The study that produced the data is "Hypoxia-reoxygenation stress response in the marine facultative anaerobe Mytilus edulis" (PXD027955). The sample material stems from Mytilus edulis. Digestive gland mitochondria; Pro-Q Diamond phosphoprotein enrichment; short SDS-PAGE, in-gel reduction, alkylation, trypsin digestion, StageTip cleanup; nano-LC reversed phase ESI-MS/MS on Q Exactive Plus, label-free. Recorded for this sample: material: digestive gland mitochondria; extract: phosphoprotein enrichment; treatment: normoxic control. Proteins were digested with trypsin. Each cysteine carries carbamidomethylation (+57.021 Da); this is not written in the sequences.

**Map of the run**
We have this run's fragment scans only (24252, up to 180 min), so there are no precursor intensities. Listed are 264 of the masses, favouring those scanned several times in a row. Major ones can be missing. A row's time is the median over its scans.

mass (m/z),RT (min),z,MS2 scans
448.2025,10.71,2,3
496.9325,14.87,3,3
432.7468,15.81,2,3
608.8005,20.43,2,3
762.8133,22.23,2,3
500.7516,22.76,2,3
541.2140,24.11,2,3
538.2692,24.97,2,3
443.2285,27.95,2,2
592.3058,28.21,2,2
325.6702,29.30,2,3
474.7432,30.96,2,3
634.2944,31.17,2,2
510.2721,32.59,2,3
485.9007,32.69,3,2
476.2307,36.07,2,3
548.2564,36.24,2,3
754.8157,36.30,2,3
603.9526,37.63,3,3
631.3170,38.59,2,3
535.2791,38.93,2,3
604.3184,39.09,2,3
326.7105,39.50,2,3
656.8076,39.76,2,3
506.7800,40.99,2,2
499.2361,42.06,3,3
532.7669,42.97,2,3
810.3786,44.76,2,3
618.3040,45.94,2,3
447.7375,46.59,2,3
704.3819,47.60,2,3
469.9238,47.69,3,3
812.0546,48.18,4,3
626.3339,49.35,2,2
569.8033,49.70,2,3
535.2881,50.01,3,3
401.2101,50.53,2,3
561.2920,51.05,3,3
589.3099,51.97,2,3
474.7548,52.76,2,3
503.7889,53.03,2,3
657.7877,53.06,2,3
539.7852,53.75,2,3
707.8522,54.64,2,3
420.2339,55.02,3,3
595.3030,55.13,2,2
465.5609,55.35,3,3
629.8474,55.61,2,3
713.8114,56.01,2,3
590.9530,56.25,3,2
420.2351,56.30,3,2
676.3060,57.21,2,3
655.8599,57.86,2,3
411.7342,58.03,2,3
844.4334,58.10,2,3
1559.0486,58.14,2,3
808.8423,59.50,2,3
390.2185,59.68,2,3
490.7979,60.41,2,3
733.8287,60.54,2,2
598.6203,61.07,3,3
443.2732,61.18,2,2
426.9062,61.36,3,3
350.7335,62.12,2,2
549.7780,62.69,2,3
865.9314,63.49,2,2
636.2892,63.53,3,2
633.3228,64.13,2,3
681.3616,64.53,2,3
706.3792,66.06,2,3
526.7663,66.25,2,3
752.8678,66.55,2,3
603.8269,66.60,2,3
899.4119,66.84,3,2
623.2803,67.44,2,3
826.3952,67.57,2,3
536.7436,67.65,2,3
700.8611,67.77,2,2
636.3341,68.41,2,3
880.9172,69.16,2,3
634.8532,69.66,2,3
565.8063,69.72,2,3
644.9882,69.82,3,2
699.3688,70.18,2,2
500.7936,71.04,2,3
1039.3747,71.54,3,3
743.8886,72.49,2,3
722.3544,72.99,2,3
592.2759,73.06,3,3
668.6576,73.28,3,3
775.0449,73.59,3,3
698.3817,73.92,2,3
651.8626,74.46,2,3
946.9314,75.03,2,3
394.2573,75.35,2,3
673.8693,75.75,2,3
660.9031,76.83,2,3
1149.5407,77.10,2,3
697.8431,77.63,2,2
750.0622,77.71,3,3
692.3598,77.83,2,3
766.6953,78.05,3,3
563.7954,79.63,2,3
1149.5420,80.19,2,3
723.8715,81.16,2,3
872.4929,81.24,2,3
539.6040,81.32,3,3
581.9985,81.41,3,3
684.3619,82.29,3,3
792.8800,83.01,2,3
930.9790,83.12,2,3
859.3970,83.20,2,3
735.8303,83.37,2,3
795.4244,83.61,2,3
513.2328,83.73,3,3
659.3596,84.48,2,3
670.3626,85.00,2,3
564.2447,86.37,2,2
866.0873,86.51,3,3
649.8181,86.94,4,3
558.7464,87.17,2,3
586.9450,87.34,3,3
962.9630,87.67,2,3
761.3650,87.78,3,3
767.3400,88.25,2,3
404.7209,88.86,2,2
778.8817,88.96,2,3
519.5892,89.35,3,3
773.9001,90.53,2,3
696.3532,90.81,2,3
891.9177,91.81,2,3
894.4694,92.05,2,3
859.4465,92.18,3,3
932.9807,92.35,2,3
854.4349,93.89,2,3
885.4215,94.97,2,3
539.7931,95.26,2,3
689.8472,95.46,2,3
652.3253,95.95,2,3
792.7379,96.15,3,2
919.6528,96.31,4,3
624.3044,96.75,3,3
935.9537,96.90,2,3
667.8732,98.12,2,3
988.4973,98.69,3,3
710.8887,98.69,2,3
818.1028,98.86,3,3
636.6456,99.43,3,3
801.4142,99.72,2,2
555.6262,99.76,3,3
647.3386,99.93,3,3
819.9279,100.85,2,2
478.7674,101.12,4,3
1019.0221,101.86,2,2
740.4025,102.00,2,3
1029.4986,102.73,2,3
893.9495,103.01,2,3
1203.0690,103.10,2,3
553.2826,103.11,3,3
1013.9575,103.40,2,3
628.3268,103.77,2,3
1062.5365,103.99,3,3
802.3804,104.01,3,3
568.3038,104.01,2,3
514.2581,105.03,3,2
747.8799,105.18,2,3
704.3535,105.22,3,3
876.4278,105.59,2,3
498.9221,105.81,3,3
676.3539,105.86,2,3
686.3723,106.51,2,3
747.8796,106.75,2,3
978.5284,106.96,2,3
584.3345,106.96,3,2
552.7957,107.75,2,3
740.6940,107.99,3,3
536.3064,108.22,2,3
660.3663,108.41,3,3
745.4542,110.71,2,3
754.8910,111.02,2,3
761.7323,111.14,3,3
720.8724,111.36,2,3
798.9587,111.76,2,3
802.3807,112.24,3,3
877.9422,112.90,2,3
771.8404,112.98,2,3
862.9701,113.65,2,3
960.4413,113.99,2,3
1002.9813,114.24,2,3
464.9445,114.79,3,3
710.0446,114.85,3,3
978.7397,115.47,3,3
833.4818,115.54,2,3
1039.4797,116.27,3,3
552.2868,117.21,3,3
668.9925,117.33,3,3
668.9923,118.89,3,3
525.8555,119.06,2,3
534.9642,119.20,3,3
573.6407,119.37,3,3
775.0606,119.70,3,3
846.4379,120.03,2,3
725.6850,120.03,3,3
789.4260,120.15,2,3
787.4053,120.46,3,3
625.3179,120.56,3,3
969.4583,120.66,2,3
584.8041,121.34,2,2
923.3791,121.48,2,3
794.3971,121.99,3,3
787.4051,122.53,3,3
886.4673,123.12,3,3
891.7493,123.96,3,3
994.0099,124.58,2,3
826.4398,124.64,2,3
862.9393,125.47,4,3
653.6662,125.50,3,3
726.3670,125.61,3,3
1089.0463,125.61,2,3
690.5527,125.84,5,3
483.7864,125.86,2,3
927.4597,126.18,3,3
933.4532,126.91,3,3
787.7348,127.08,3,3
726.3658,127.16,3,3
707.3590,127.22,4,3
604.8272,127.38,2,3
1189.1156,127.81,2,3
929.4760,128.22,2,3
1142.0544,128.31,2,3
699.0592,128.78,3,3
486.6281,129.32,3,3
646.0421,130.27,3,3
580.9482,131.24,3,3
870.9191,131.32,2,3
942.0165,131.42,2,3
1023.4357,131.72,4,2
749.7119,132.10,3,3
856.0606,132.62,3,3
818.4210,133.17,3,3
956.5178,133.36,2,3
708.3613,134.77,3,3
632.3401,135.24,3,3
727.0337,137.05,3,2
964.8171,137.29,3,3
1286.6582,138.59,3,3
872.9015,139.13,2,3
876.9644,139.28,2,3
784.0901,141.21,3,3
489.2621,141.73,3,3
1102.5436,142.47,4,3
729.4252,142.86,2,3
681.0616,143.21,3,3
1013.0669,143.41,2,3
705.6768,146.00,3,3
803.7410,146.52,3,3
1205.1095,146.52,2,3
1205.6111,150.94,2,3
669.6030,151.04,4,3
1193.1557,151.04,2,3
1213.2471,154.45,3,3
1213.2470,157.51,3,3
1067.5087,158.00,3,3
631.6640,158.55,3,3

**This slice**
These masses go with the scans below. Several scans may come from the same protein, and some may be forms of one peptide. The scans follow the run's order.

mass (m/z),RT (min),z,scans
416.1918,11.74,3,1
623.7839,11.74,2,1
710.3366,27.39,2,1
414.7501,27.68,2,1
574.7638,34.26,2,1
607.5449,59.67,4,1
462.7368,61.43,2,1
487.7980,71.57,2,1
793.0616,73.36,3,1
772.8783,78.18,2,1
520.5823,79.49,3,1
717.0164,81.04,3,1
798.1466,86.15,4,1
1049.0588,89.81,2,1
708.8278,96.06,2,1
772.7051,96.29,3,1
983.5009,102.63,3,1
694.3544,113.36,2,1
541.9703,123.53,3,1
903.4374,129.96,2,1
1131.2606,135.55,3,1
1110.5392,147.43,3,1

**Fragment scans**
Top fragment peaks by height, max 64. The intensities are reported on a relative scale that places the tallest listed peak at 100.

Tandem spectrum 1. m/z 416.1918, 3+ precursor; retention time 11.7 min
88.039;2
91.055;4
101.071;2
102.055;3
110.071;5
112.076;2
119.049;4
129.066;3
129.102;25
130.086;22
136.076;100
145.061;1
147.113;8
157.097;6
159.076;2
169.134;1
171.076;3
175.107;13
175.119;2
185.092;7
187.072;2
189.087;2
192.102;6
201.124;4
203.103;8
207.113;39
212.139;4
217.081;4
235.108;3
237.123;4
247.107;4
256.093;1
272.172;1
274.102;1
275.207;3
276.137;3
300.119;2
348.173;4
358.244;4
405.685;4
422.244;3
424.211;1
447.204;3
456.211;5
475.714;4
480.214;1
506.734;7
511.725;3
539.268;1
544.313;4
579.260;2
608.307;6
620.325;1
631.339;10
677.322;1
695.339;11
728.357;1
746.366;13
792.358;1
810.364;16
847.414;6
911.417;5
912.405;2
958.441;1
Best match: AYTTDSGEM(ox)KK (prob. 0.99)
Annotation: {"88.04": "imm. D", "102.06": "imm. E", "129.10": "y1-H2O", "130.09": "y1-NH3", "136.08": "imm. Y", "145.06": "internal SG", "147.11": "y1", "159.08": "internal GE-CO", "175.11": "internal TT-CO", "185.09": "internal TT-H2O", "187.07": "internal GE", "189.09": "internal TD-CO", "203.10": "internal TT", "207.11": "a2", "217.08": "internal TD", "235.11": "b2", "256.09": "internal SGE-H2O", "274.10": "internal SGE", "275.21": "y2", "276.14": "internal M(ox)K", "348.17": "y6++", "358.24": "y3-CH4SO", "405.69": "y7++", "422.24": "y3", "424.21": "y8-CH4SO++", "447.20": "y8-H2O++", "456.21": "y8++", "506.73": "y9++", "579.26": "y10-H2O++", "608.31": "y5", "631.34": "y6-CH4SO", "677.32": "y6-H2O", "695.34": "y6", "746.37": "y7-CH4SO", "792.36": "y7-H2O", "810.36": "y7", "847.41": "y8-CH4SO", "911.42": "y8"}

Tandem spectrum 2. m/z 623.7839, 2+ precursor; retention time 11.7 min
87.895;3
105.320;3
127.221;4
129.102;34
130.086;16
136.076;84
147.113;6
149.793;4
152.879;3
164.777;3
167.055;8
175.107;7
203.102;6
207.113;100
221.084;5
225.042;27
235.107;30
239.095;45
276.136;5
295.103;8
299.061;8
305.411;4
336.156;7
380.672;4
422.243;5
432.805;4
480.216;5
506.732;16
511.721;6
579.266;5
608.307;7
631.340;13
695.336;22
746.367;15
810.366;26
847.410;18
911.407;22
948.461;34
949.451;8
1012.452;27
Same neutral mass as scan 1, at another charge and at about the same time. The peaks in common include that scan's b2, y1, y3, y5, y6, y7, y8 and y9++.
Best match: AYTTDSGEM(ox)KK (prob. 0.99)
Annotation: {"129.10": "y1-H2O", "130.09": "y1-NH3", "136.08": "imm. Y", "147.11": "y1", "175.11": "internal TT-CO", "203.10": "internal TT", "207.11": "a2", "235.11": "b2", "276.14": "internal M(ox)K", "336.16": "b3", "422.24": "y3", "506.73": "y9++", "579.27": "y10-H2O++", "608.31": "y5", "631.34": "y6-CH4SO", "695.34": "y6", "746.37": "y7-CH4SO", "810.37": "y7", "847.41": "y8-CH4SO", "911.41": "y8", "948.46": "y9-CH4SO", "1012.45": "y9"}

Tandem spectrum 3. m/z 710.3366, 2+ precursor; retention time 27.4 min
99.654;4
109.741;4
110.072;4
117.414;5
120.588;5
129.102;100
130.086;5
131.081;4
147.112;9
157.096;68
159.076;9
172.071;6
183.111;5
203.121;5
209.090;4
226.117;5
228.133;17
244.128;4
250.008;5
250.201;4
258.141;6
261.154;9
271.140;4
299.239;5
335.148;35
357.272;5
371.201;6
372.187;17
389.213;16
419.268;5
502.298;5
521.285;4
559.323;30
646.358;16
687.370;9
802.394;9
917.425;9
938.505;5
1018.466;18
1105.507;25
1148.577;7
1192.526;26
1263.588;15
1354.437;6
Best match: GVASSTDDQGLQNK (prob. 0.99)
Annotation: {"129.10": "a2", "130.09": "y1-NH3", "131.08": "internal AS-CO", "147.11": "y1", "157.10": "b2", "159.08": "internal AS", "228.13": "b3", "244.13": "y2-NH3", "258.14": "internal VAS", "261.15": "y2", "371.20": "y3-H2O", "372.19": "y3-NH3", "389.21": "y3", "502.30": "y4", "559.32": "y5", "687.37": "y6", "802.39": "y7", "917.43": "y8", "1018.47": "y9", "1105.51": "y10", "1192.53": "y11", "1263.59": "y12"}

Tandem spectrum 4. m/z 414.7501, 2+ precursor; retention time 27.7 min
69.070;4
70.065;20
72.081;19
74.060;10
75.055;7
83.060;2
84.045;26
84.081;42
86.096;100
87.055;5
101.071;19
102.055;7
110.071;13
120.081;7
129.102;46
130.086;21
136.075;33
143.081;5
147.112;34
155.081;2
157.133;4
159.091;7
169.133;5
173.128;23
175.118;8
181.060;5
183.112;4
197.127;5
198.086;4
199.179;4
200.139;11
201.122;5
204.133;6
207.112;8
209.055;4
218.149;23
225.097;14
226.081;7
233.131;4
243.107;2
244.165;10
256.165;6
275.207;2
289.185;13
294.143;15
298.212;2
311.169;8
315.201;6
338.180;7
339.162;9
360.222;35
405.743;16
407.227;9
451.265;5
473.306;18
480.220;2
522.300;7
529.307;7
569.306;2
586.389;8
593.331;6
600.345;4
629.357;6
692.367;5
Best match: QNIIAAAK (prob. 0.99)
Annotation: {"84.05": "imm. Q-NH3", "84.08": "imm. K-NH3", "86.10": "imm. L/I", "87.06": "imm. N", "101.07": "a1", "129.10": "y1-H2O", "130.09": "y1-NH3", "143.08": "internal AA", "147.11": "y1", "200.14": "y2-H2O", "201.12": "y2-NH3", "218.15": "y2", "225.10": "b2-H2O", "226.08": "b2-NH3", "243.11": "b2", "256.17": "internal IAA", "289.19": "y3", "298.21": "internal IIA", "338.18": "b3-H2O", "339.16": "b3-NH3", "360.22": "y4", "405.74": "p-H2O++", "451.27": "b4-H2O", "473.31": "y5", "522.30": "b5-H2O", "586.39": "y6", "593.33": "b6-H2O"}

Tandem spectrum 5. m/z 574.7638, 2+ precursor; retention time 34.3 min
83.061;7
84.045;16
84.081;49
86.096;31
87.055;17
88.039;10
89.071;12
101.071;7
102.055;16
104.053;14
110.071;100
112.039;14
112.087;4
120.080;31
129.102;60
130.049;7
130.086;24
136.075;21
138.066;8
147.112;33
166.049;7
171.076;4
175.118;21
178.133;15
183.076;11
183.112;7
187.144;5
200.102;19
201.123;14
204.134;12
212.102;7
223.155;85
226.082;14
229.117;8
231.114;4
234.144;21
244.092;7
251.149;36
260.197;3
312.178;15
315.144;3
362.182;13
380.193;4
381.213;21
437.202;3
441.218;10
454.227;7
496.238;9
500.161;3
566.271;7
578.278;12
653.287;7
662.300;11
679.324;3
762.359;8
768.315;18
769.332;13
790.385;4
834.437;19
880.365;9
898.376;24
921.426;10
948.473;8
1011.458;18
Best match: HIESADDFSK (prob. 0.99)
Annotation: {"84.05": "imm. E-H2O", "84.08": "imm. K-NH3", "86.10": "imm. L/I", "88.04": "imm. D", "102.06": "imm. E", "110.07": "imm. H", "120.08": "imm. F", "129.10": "y1-H2O", "130.09": "y1-NH3", "147.11": "y1", "223.16": "a2", "234.14": "y2", "251.15": "b2", "362.18": "b3-H2O", "380.19": "b3", "381.21": "y3", "496.24": "y4", "653.29": "b6", "768.32": "b7", "769.33": "y7", "880.37": "y8-H2O", "898.38": "y8", "1011.46": "y9"}

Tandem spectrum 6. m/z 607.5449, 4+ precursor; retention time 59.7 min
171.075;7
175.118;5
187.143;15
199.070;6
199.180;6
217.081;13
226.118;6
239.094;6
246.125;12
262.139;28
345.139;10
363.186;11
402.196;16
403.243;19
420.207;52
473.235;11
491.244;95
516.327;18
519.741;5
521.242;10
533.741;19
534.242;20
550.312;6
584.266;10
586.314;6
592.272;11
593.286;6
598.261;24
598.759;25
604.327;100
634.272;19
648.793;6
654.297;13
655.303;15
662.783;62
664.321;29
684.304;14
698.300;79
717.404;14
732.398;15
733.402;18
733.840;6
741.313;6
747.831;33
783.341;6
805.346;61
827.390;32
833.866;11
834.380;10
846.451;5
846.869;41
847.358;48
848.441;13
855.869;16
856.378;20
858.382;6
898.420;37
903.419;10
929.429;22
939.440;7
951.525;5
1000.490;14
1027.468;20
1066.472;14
Best match: GAGPTHAHEAHEEAVDTILAGTDK (prob. 0.99)
Annotation: {"199.07": "internal DT-H2O", "217.08": "internal DT", "226.12": "internal AGP", "246.13": "y5++", "262.14": "y2", "345.14": "internal AGTD", "363.19": "y3", "402.20": "y4-H2O", "420.21": "y4", "473.24": "y5-H2O", "491.24": "y5", "521.24": "b6", "533.74": "b11++", "534.24": "b11++ 13C", "586.31": "y6-H2O", "592.27": "b7", "593.29": "y23++++", "598.26": "b12++", "598.76": "b12++ 13C", "604.33": "y6", "662.78": "b13++", "698.30": "b14++", "717.40": "y7", "747.83": "b15++", "805.35": "b16++", "846.87": "b17-H2O++", "855.87": "b17++", "856.38": "b17++ 13C", "858.38": "b9", "903.42": "b18-H2O++", "929.43": "b10", "1066.47": "b11"}

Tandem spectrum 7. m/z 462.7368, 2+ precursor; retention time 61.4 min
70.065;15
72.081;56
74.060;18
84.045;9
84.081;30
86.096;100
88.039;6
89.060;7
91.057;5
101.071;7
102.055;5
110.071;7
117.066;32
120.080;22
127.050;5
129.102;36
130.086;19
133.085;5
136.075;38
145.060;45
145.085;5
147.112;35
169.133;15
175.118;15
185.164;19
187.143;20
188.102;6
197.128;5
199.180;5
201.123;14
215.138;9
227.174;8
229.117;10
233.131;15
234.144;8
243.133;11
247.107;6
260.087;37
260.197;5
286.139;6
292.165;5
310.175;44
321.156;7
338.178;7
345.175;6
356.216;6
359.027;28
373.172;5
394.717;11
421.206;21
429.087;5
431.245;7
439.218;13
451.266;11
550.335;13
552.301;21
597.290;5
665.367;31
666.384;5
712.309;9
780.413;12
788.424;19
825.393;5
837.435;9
Best match: SGDLLEYK (prob. 0.99)
Annotation: {"84.05": "imm. E-H2O", "84.08": "imm. K-NH3", "86.10": "imm. L/I", "88.04": "imm. D", "102.06": "imm. E", "117.07": "a2", "127.05": "b2-H2O", "129.10": "y1-H2O", "130.09": "y1-NH3", "136.08": "imm. Y", "145.06": "b2", "147.11": "y1", "199.18": "internal LL-CO", "201.12": "internal DL-CO", "215.14": "internal LE-CO", "227.17": "internal LL", "229.12": "internal DL", "243.13": "internal LE", "260.09": "b3", "286.14": "internal GDL", "292.17": "y2-H2O", "310.18": "y2", "345.18": "a4", "356.22": "internal LLE", "373.17": "b4", "421.21": "y3-H2O", "439.22": "y3", "552.30": "y4", "597.29": "b6-H2O", "780.41": "y6", "837.44": "y7"}

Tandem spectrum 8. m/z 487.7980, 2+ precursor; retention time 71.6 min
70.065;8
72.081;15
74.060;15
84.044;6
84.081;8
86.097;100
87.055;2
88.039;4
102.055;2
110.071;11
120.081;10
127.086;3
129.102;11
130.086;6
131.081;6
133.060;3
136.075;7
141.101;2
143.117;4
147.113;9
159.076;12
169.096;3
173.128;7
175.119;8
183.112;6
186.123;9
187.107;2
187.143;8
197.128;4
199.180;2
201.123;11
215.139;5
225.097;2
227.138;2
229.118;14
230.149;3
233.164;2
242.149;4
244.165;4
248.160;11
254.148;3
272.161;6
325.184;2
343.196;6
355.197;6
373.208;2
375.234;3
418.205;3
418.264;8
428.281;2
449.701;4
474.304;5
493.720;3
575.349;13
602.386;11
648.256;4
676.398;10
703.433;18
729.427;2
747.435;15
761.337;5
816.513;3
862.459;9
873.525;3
Best match: TGLTIAGITK (prob. 0.99)
Annotation: {"74.06": "a1", "84.08": "imm. K-NH3", "86.10": "imm. L/I", "129.10": "y1-H2O", "130.09": "y1-NH3", "131.08": "a2", "147.11": "y1", "159.08": "b2", "187.14": "internal LT-CO", "197.13": "internal LT-H2O", "215.14": "internal LT", "230.15": "y2-H2O", "242.15": "internal IAG", "244.17": "a3", "248.16": "y2", "254.15": "b3-H2O", "272.16": "b3", "343.20": "internal TIAG", "355.20": "b4-H2O", "373.21": "b4", "418.26": "y4", "602.39": "y6", "703.43": "y7", "816.51": "y8"}

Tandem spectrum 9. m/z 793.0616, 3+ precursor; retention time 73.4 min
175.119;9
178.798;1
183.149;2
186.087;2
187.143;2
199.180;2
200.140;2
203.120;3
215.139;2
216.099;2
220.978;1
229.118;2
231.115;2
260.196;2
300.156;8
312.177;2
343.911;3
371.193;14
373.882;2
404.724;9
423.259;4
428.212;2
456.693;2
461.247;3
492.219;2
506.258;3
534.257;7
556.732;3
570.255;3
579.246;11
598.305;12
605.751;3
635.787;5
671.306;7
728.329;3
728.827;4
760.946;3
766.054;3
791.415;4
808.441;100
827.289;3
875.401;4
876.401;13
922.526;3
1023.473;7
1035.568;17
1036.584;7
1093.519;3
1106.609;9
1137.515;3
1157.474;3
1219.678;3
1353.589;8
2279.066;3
Best match: DM(ox)SHDKNLEALANIPIHQSAR as its M+1 isotope (prob. 0.90)
Annotation: {"175.12": "y1", "186.09": "internal AN", "216.10": "internal QS", "404.72": "y7++", "428.21": "internal NLEA", "461.25": "y4", "579.25": "b10++", "598.31": "y5", "635.79": "b11++", "671.31": "b12++", "728.33": "b13++", "728.83": "b13++ 13C", "791.42": "y7-NH3", "808.44": "y7", "827.29": "b7-NH3", "1035.57": "y9", "1106.61": "y10", "1157.47": "b10", "1219.68": "y11"}

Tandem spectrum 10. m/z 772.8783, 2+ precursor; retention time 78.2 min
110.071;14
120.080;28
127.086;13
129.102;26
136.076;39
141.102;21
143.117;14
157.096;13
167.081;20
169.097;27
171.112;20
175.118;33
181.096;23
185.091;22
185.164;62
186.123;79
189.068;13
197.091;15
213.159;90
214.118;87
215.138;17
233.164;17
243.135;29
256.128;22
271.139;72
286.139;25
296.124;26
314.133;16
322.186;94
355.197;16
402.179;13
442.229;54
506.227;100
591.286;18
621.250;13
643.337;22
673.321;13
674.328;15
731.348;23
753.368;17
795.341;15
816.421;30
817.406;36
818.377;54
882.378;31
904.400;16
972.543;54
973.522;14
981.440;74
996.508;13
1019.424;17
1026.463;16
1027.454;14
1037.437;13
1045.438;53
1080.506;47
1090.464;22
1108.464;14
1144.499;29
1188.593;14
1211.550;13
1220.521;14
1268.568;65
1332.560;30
Best match: VLLEADSPVDPM(ox)DK (prob. 0.90)
Annotation: {"129.10": "y1-H2O", "185.16": "a2", "213.16": "b2", "442.23": "y4-CH4SO", "506.23": "y4", "621.25": "y5", "753.37": "y7-CH4SO", "904.40": "y8", "1019.42": "y9", "1026.46": "y10-CH4SO", "1090.46": "y10"}
Apparently also in the isolation window: NVGMVYSGM(ox)GPDFR (2+, m/z 773.34): y1 175.12, b2 214.12, b3 271.14, y2 322.19, b4 402.18, y5 591.29, y7 795.34, y9 1045.44, y10 1144.50, y12 1332.56

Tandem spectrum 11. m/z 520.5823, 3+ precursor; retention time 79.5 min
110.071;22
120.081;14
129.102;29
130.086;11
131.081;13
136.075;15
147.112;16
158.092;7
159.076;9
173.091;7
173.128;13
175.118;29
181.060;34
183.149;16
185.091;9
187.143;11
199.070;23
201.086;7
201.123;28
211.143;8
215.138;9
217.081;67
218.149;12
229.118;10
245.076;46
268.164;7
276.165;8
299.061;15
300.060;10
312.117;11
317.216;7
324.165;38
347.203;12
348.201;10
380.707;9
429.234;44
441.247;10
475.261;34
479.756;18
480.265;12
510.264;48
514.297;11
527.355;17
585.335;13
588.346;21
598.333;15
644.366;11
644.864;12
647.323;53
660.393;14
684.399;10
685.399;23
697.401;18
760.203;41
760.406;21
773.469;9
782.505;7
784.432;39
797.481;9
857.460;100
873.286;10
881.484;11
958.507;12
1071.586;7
Best match: DEEDLTPLHYTAR (prob. 0.99)
Annotation: {"110.07": "imm. H", "136.08": "imm. Y", "158.09": "y1-NH3", "173.09": "internal TA", "175.12": "y1", "183.15": "internal PL-CO", "187.14": "internal LT-CO", "201.12": "internal DL-CO", "211.14": "internal PL", "215.14": "internal LT", "217.08": "a2", "229.12": "internal DL", "245.08": "b2", "324.17": "y5++", "347.20": "y3", "348.20": "internal PLH", "380.71": "y6++", "429.23": "y7++", "479.76": "y8++", "510.26": "y4", "647.32": "y5", "760.41": "y6", "857.46": "y7", "958.51": "y8", "1071.59": "y9"}
Apparently also in the isolation window: QLLVAPELR (2+, m/z 519.82): y4 514.30, y5 585.34, y6 684.40, y7 797.48

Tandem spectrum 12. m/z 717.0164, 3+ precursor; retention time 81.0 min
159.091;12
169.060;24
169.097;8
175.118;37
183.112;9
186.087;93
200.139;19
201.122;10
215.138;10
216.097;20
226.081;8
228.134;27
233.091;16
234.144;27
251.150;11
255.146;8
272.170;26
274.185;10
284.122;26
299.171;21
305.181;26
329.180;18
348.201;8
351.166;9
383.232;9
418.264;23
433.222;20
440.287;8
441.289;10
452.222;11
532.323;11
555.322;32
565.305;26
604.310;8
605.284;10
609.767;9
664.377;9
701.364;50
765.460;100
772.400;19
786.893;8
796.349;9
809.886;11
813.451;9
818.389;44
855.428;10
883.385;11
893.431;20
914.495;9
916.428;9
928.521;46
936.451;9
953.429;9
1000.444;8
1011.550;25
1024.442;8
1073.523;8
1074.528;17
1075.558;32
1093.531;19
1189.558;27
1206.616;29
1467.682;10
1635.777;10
Best match: ANLNTPADNYM(ox)YPLHLASK (prob. 0.99)
Annotation: {"169.06": "b2-NH3", "169.10": "internal PA", "186.09": "b2", "200.14": "internal NL-CO", "201.12": "y4-NH3++", "216.10": "internal NT", "228.13": "internal NL", "234.14": "y2", "251.15": "internal LH", "284.12": "internal PAD", "299.17": "b3", "305.18": "y3", "329.18": "internal LNT", "348.20": "internal PLH", "383.23": "y7++", "418.26": "y4", "532.32": "internal PLHLA", "555.32": "y5", "765.46": "y7", "809.89": "y14-NH3++", "818.39": "y14++", "928.52": "y8", "1075.56": "y9", "1467.68": "y12", "1635.78": "y14"}

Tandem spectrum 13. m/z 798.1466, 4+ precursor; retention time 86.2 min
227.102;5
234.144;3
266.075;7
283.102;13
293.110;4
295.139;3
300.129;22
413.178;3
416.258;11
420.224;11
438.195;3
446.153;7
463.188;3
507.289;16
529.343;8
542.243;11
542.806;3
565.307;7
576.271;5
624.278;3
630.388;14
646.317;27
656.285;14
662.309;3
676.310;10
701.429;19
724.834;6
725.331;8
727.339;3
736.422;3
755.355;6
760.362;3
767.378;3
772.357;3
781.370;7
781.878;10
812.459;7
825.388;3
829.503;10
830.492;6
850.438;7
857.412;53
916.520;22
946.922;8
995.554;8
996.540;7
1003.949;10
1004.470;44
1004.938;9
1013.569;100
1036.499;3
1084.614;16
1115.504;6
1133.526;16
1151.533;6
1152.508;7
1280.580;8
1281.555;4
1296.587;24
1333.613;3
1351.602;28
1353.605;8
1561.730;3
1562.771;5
Best match: AKDHLGIDGEDEAPISEDNVAPSQATIIQR (prob. 0.99)
Annotation: {"416.26": "y3", "446.15": "internal SEDN", "507.29": "y9++", "529.34": "y4", "542.24": "internal PISED", "542.81": "y10++", "565.31": "b5", "576.27": "b11++", "630.39": "y5", "656.29": "internal PISEDN", "676.31": "b13++", "701.43": "y6", "724.83": "b14++", "725.33": "b14++ 13C", "781.37": "b15++", "781.88": "b15++ 13C", "812.46": "y7-NH3", "829.50": "y7", "850.44": "b8", "916.52": "y8", "946.92": "b18++", "995.55": "y9-H2O", "996.54": "y9-NH3", "1003.95": "b19++", "1013.57": "y9", "1036.50": "b10", "1084.61": "y10", "1133.53": "b11-H2O", "1151.53": "b11", "1280.58": "b12", "1333.61": "b13-H2O", "1351.60": "b13", "1561.73": "b15"}
Apparently also in the isolation window: NGQYEFPNPEWSK (2+, m/z 798.36): y2 234.14, b3 300.13, y3 420.22, y5 646.32, y6 760.36, y7 857.41, y10 1296.59

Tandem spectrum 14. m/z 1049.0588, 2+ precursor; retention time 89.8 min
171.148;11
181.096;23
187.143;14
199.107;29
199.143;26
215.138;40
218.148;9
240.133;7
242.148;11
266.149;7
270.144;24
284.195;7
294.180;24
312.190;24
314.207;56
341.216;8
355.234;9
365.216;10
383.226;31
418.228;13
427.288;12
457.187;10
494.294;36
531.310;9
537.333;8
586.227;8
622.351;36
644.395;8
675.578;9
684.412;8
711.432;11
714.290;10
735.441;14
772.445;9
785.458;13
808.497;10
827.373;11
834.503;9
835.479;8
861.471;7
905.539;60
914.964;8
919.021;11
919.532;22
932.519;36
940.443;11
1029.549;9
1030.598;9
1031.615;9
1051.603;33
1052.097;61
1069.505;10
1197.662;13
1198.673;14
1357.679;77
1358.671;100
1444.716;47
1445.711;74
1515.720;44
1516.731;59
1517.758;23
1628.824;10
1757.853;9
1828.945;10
Best match: VVAPTIASPACQEQLIEAAK as its M+1 isotope (prob. 0.99)
Annotation: {"171.15": "a2", "199.14": "b2", "218.15": "y2", "418.23": "y4", "531.31": "y5", "644.40": "y6", "772.45": "y7", "1029.55": "y9", "1357.68": "y12", "1358.67": "y12 13C", "1444.72": "y13", "1445.71": "y13 13C", "1515.72": "y14", "1516.73": "y14 13C", "1628.82": "y15"}

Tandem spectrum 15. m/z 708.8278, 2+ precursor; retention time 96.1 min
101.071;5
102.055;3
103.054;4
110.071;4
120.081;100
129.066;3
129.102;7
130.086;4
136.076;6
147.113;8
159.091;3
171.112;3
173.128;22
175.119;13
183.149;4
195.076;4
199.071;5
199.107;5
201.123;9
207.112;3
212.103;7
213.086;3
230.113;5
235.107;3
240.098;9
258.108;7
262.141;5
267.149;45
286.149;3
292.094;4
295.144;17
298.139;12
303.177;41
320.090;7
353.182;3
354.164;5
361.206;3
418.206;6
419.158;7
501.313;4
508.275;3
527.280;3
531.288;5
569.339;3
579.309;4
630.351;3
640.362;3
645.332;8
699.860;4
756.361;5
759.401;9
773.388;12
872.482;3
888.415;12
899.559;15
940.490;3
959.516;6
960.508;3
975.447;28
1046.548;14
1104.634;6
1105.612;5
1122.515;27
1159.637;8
Best match: FFFSDQNIDQR (prob. 0.99)
Annotation: {"101.07": "imm. Q", "120.08": "imm. F", "175.12": "y1", "207.11": "internal FS-CO", "235.11": "internal FS", "267.15": "a2", "286.15": "y2-NH3", "295.14": "b2", "303.18": "y2", "418.21": "y3", "531.29": "y4", "645.33": "y5", "756.36": "y6-NH3", "773.39": "y6", "888.42": "y7", "975.45": "y8", "1122.52": "y9"}

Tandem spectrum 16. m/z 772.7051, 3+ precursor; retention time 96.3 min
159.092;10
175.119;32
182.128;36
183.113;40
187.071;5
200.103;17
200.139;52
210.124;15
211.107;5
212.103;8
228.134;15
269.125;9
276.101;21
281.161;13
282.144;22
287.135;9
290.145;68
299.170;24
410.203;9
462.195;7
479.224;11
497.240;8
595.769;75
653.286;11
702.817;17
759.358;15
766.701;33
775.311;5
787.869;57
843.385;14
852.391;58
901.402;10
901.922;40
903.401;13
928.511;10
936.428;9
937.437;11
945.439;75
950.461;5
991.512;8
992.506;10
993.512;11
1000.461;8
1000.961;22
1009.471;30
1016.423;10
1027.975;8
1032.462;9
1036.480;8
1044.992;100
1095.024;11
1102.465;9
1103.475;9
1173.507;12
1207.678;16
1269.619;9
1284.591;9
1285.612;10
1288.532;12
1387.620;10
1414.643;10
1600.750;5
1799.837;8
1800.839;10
Best match: QVAQSVEGIVDAAQQACRDDR (prob. 0.99)
Annotation: {"175.12": "y1", "187.07": "internal EG", "200.10": "internal AQ", "200.14": "a2", "210.12": "b2-H2O", "211.11": "b2-NH3", "228.13": "b2", "269.13": "internal AQS-H2O", "281.16": "b3-H2O", "282.14": "b3-NH3", "287.14": "internal AQS", "290.15": "y2", "299.17": "b3", "410.20": "b4-NH3", "595.77": "y10++", "653.29": "y11++", "702.82": "y12++", "759.36": "y13++", "766.70": "p-H2O+++", "775.31": "y6-NH3", "787.87": "y14++", "843.39": "y15-H2O++", "852.39": "y15++", "901.92": "y16++", "936.43": "y17-H2O++", "945.44": "y17++", "1000.46": "y18-H2O++", "1000.96": "y18-NH3++", "1009.47": "y18++", "1036.48": "y19-NH3++", "1044.99": "y19++", "1102.47": "y9-NH3", "1103.48": "y9-NH3 13C", "1173.51": "y10-NH3", "1288.53": "y11-NH3"}

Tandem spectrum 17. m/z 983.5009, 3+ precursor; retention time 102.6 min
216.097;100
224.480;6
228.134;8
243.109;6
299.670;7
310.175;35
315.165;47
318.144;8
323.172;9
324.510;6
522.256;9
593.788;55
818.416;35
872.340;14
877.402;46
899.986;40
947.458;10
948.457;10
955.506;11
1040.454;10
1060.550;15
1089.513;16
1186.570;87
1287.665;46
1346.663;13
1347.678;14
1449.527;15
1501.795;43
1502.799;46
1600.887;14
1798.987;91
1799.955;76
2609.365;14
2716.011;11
Best match: none found

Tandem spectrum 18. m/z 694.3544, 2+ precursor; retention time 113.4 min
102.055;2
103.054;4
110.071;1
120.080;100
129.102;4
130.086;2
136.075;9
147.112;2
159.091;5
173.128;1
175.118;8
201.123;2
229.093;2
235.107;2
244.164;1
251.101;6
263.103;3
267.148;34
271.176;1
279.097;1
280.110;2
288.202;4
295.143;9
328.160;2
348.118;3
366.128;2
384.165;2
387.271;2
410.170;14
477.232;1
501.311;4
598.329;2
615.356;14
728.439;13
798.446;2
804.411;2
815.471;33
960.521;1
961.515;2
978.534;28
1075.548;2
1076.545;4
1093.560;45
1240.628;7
Best match: FFDYSINNVLR (prob. 0.99)
Annotation: {"120.08": "imm. F", "136.08": "imm. Y", "173.13": "internal SI-CO", "175.12": "y1", "201.12": "internal SI", "229.09": "internal NN", "235.11": "internal FD-CO", "251.10": "internal YS", "263.10": "internal FD", "267.15": "a2", "271.18": "y2-NH3", "279.10": "internal DY", "288.20": "y2", "295.14": "b2", "328.16": "internal NNV", "348.12": "internal DYS-H2O", "366.13": "internal DYS", "387.27": "y3", "410.17": "b3", "501.31": "y4", "598.33": "y5-NH3", "615.36": "y5", "728.44": "y6", "798.45": "y7-NH3", "815.47": "y7", "960.52": "y8-H2O", "961.52": "y8-NH3", "978.53": "y8", "1075.55": "y9-H2O", "1093.56": "y9", "1240.63": "y10"}

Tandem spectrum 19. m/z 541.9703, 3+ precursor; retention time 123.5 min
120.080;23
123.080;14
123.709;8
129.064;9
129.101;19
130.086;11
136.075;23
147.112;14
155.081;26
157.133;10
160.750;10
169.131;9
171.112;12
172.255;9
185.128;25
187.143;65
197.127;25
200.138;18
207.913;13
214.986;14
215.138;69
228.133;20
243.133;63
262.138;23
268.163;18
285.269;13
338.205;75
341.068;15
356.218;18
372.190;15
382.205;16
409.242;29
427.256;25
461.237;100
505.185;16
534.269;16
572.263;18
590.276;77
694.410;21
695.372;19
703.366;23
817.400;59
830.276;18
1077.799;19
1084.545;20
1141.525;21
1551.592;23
Best match: ELLALPGINLEAQDK (prob. 0.99)
Annotation: {"129.10": "y1-H2O", "130.09": "y1-NH3", "147.11": "y1", "155.08": "internal PG", "157.13": "internal LA-CO", "171.11": "internal GI", "185.13": "internal LA", "200.14": "internal IN-CO", "215.14": "a2", "228.13": "internal IN", "243.13": "b2", "262.14": "y2", "268.16": "internal LPG", "338.21": "b3-H2O", "356.22": "b3", "372.19": "y3-H2O", "382.21": "internal PGIN", "409.24": "b4-H2O", "427.26": "b4", "461.24": "y4", "534.27": "y10-NH3++", "572.26": "y5-H2O", "590.28": "y5", "694.41": "b7", "703.37": "y6", "817.40": "y7", "1084.55": "y10"}

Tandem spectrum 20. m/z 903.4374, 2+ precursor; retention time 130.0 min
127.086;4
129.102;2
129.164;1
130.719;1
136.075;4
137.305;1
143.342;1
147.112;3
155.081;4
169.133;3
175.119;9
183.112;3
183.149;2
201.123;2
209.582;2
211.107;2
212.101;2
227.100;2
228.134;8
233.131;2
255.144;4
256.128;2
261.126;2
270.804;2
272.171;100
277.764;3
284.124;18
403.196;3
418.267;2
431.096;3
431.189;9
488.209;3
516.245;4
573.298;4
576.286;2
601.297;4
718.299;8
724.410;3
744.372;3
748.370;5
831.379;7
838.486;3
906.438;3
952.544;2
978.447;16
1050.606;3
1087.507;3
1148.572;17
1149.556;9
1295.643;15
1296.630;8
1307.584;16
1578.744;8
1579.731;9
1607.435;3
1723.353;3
Best match: INPGEFGLFLSDEDPR (prob. 0.99)
Annotation: {"127.09": "internal PG-CO", "155.08": "internal PG", "175.12": "y1", "183.11": "internal LS-H2O", "201.12": "internal LS", "211.11": "b2-NH3", "212.10": "internal NP", "228.13": "b2", "255.14": "y2-NH3", "272.17": "y2", "284.12": "internal PGE", "431.19": "internal PGEF", "516.25": "y4", "601.30": "internal PGEFGL", "718.30": "y6", "831.38": "y7", "978.45": "y8", "1148.57": "y10", "1295.64": "y11", "1578.74": "y14"}

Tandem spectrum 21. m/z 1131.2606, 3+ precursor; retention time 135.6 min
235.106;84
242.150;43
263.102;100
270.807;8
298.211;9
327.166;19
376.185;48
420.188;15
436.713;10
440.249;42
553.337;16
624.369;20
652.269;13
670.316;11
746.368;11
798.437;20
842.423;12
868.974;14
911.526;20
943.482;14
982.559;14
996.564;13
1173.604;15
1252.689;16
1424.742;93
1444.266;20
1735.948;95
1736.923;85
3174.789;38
Best match: DFIQPASALIAASNAANPTIGDQAAALNLSHTVK as its M+1 isotope (prob. 0.90)
Annotation: {"235.11": "a2", "242.15": "internal IQ", "263.10": "b2", "298.21": "internal ALI", "327.17": "internal PASA", "376.19": "b3", "440.25": "internal PASAL", "798.44": "y7", "911.53": "y8", "943.48": "b9", "982.56": "y9", "1252.69": "y12", "1424.74": "y14", "1444.27": "y30++", "1735.95": "y17"}

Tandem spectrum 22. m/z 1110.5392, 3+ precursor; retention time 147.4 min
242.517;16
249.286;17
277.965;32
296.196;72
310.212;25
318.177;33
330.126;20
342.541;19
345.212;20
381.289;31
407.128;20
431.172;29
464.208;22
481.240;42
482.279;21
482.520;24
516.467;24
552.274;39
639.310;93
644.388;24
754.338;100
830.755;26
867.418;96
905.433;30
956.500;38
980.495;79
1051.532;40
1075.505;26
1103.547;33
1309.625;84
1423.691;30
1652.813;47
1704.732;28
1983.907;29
Best match: IPVVWMEVFKDN(deam)TDETLEEAILDSAYNGK as its M+2 isotope (prob. 0.75) / IPVVWMEVFKDNTDETLEEAILDSAYNGK as its M+3 isotope (prob. 0.10)
The extra dalton could be deamidation or an isotope peak.
Annotation, assuming the first: {"296.20": "internal PVV", "310.21": "b3", "318.18": "y3", "330.13": "internal EEA", "464.21": "y4-NH3", "481.24": "y4", "482.28": "internal PVVW", "552.27": "y5", "639.31": "y6", "754.34": "y7", "867.42": "y8", "980.50": "y9", "1051.53": "y10", "1309.63": "y12", "1652.81": "y15", "1983.91": "y18"}

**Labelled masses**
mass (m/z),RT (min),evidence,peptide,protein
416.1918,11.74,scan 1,AYTTDSGEM(ox)KK,TRPA1 (A0A8S3SII9)
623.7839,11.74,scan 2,AYTTDSGEM(ox)KK,TRPA1 (A0A8S3SII9)
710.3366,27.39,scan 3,GVASSTDDQGLQNK,TLN (A0A8S3Q0V7)
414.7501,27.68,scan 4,QNIIAAAK,TLN (A0A8S3Q0V7)
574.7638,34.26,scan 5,HIESADDFSK,TRPA1 (A0A8S3SII9)
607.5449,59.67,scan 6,GAGPTHAHEAHEEAVDTILAGTDK,TLN (A0A8S3Q0V7)
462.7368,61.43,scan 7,SGDLLEYK,TLN (A0A8S3Q0V7)
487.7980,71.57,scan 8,TGLTIAGITK,TLN (A0A8S3Q0V7)
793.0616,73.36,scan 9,DM(ox)SHDKNLEALANIPIHQSAR as its M+1 isotope,TRPA1 (A0A8S3SII9)
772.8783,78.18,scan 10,VLLEADSPVDPM(ox)DK,TRPA1 (A0A8S3SII9)
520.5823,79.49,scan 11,DEEDLTPLHYTAR,TRPA1 (A0A8S3SII9)
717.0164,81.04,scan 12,ANLNTPADNYM(ox)YPLHLASK,TRPA1 (A0A8S3SII9)
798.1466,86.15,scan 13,AKDHLGIDGEDEAPISEDNVAPSQATIIQR,TLN (A0A8S3Q0V7)
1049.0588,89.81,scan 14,VVAPTIASPACQEQLIEAAK as its M+1 isotope,TLN (A0A8S3Q0V7)
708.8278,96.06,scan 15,FFFSDQNIDQR,TLN (A0A8S3Q0V7)
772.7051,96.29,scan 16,QVAQSVEGIVDAAQQACRDDR,TLN (A0A8S3Q0V7)
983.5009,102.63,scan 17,unknown,-
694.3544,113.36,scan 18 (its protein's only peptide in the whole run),FFDYSINNVLR,Uncharacterized protein (A0A8S3RKD9) (rests on one peptide)
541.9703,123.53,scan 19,ELLALPGINLEAQDK,TRPA1 (A0A8S3SII9)
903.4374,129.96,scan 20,INPGEFGLFLSDEDPR,TLN (A0A8S3Q0V7)
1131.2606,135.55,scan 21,DFIQPASALIAASNAANPTIGDQAAALNLSHTVK as its M+1 isotope,TLN (A0A8S3Q0V7)
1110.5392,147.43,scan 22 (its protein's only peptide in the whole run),IPVVWMEVFKDN(deam)TDETLEEAILDSAYNGK as its M+2 isotope (uncertain),Uncharacterized protein (A0A8S3RKD9) (rests on one peptide)

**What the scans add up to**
- Scans 1, 2, 5, 9, 10, 11, 12 and 19: 7 peptides of TRPA1 (MEDL_34026, A0A8S3SII9). These scans cover residues 119-139, 199-211, 243-252, 290-304, 406-424, 665-678 and 833-843 of its 1102 residues.
- Scans 3, 4, 6, 7, 8, 13, 14, 15, 16, 20 and 21: 11 peptides of TLN (MEDL_3174, A0A8S3Q0V7). These scans cover residues 46-61, 79-86, 200-210, 355-384, 592-599, 647-701, 727-750, 886-919 and 1178-1187 of its 1574 residues.
- Scans 18 and 22: 2 peptides of Uncharacterized protein (MEDL_23249, A0A8S3RKD9). These scans cover residues 494-522 and 540-550 of its 560 residues.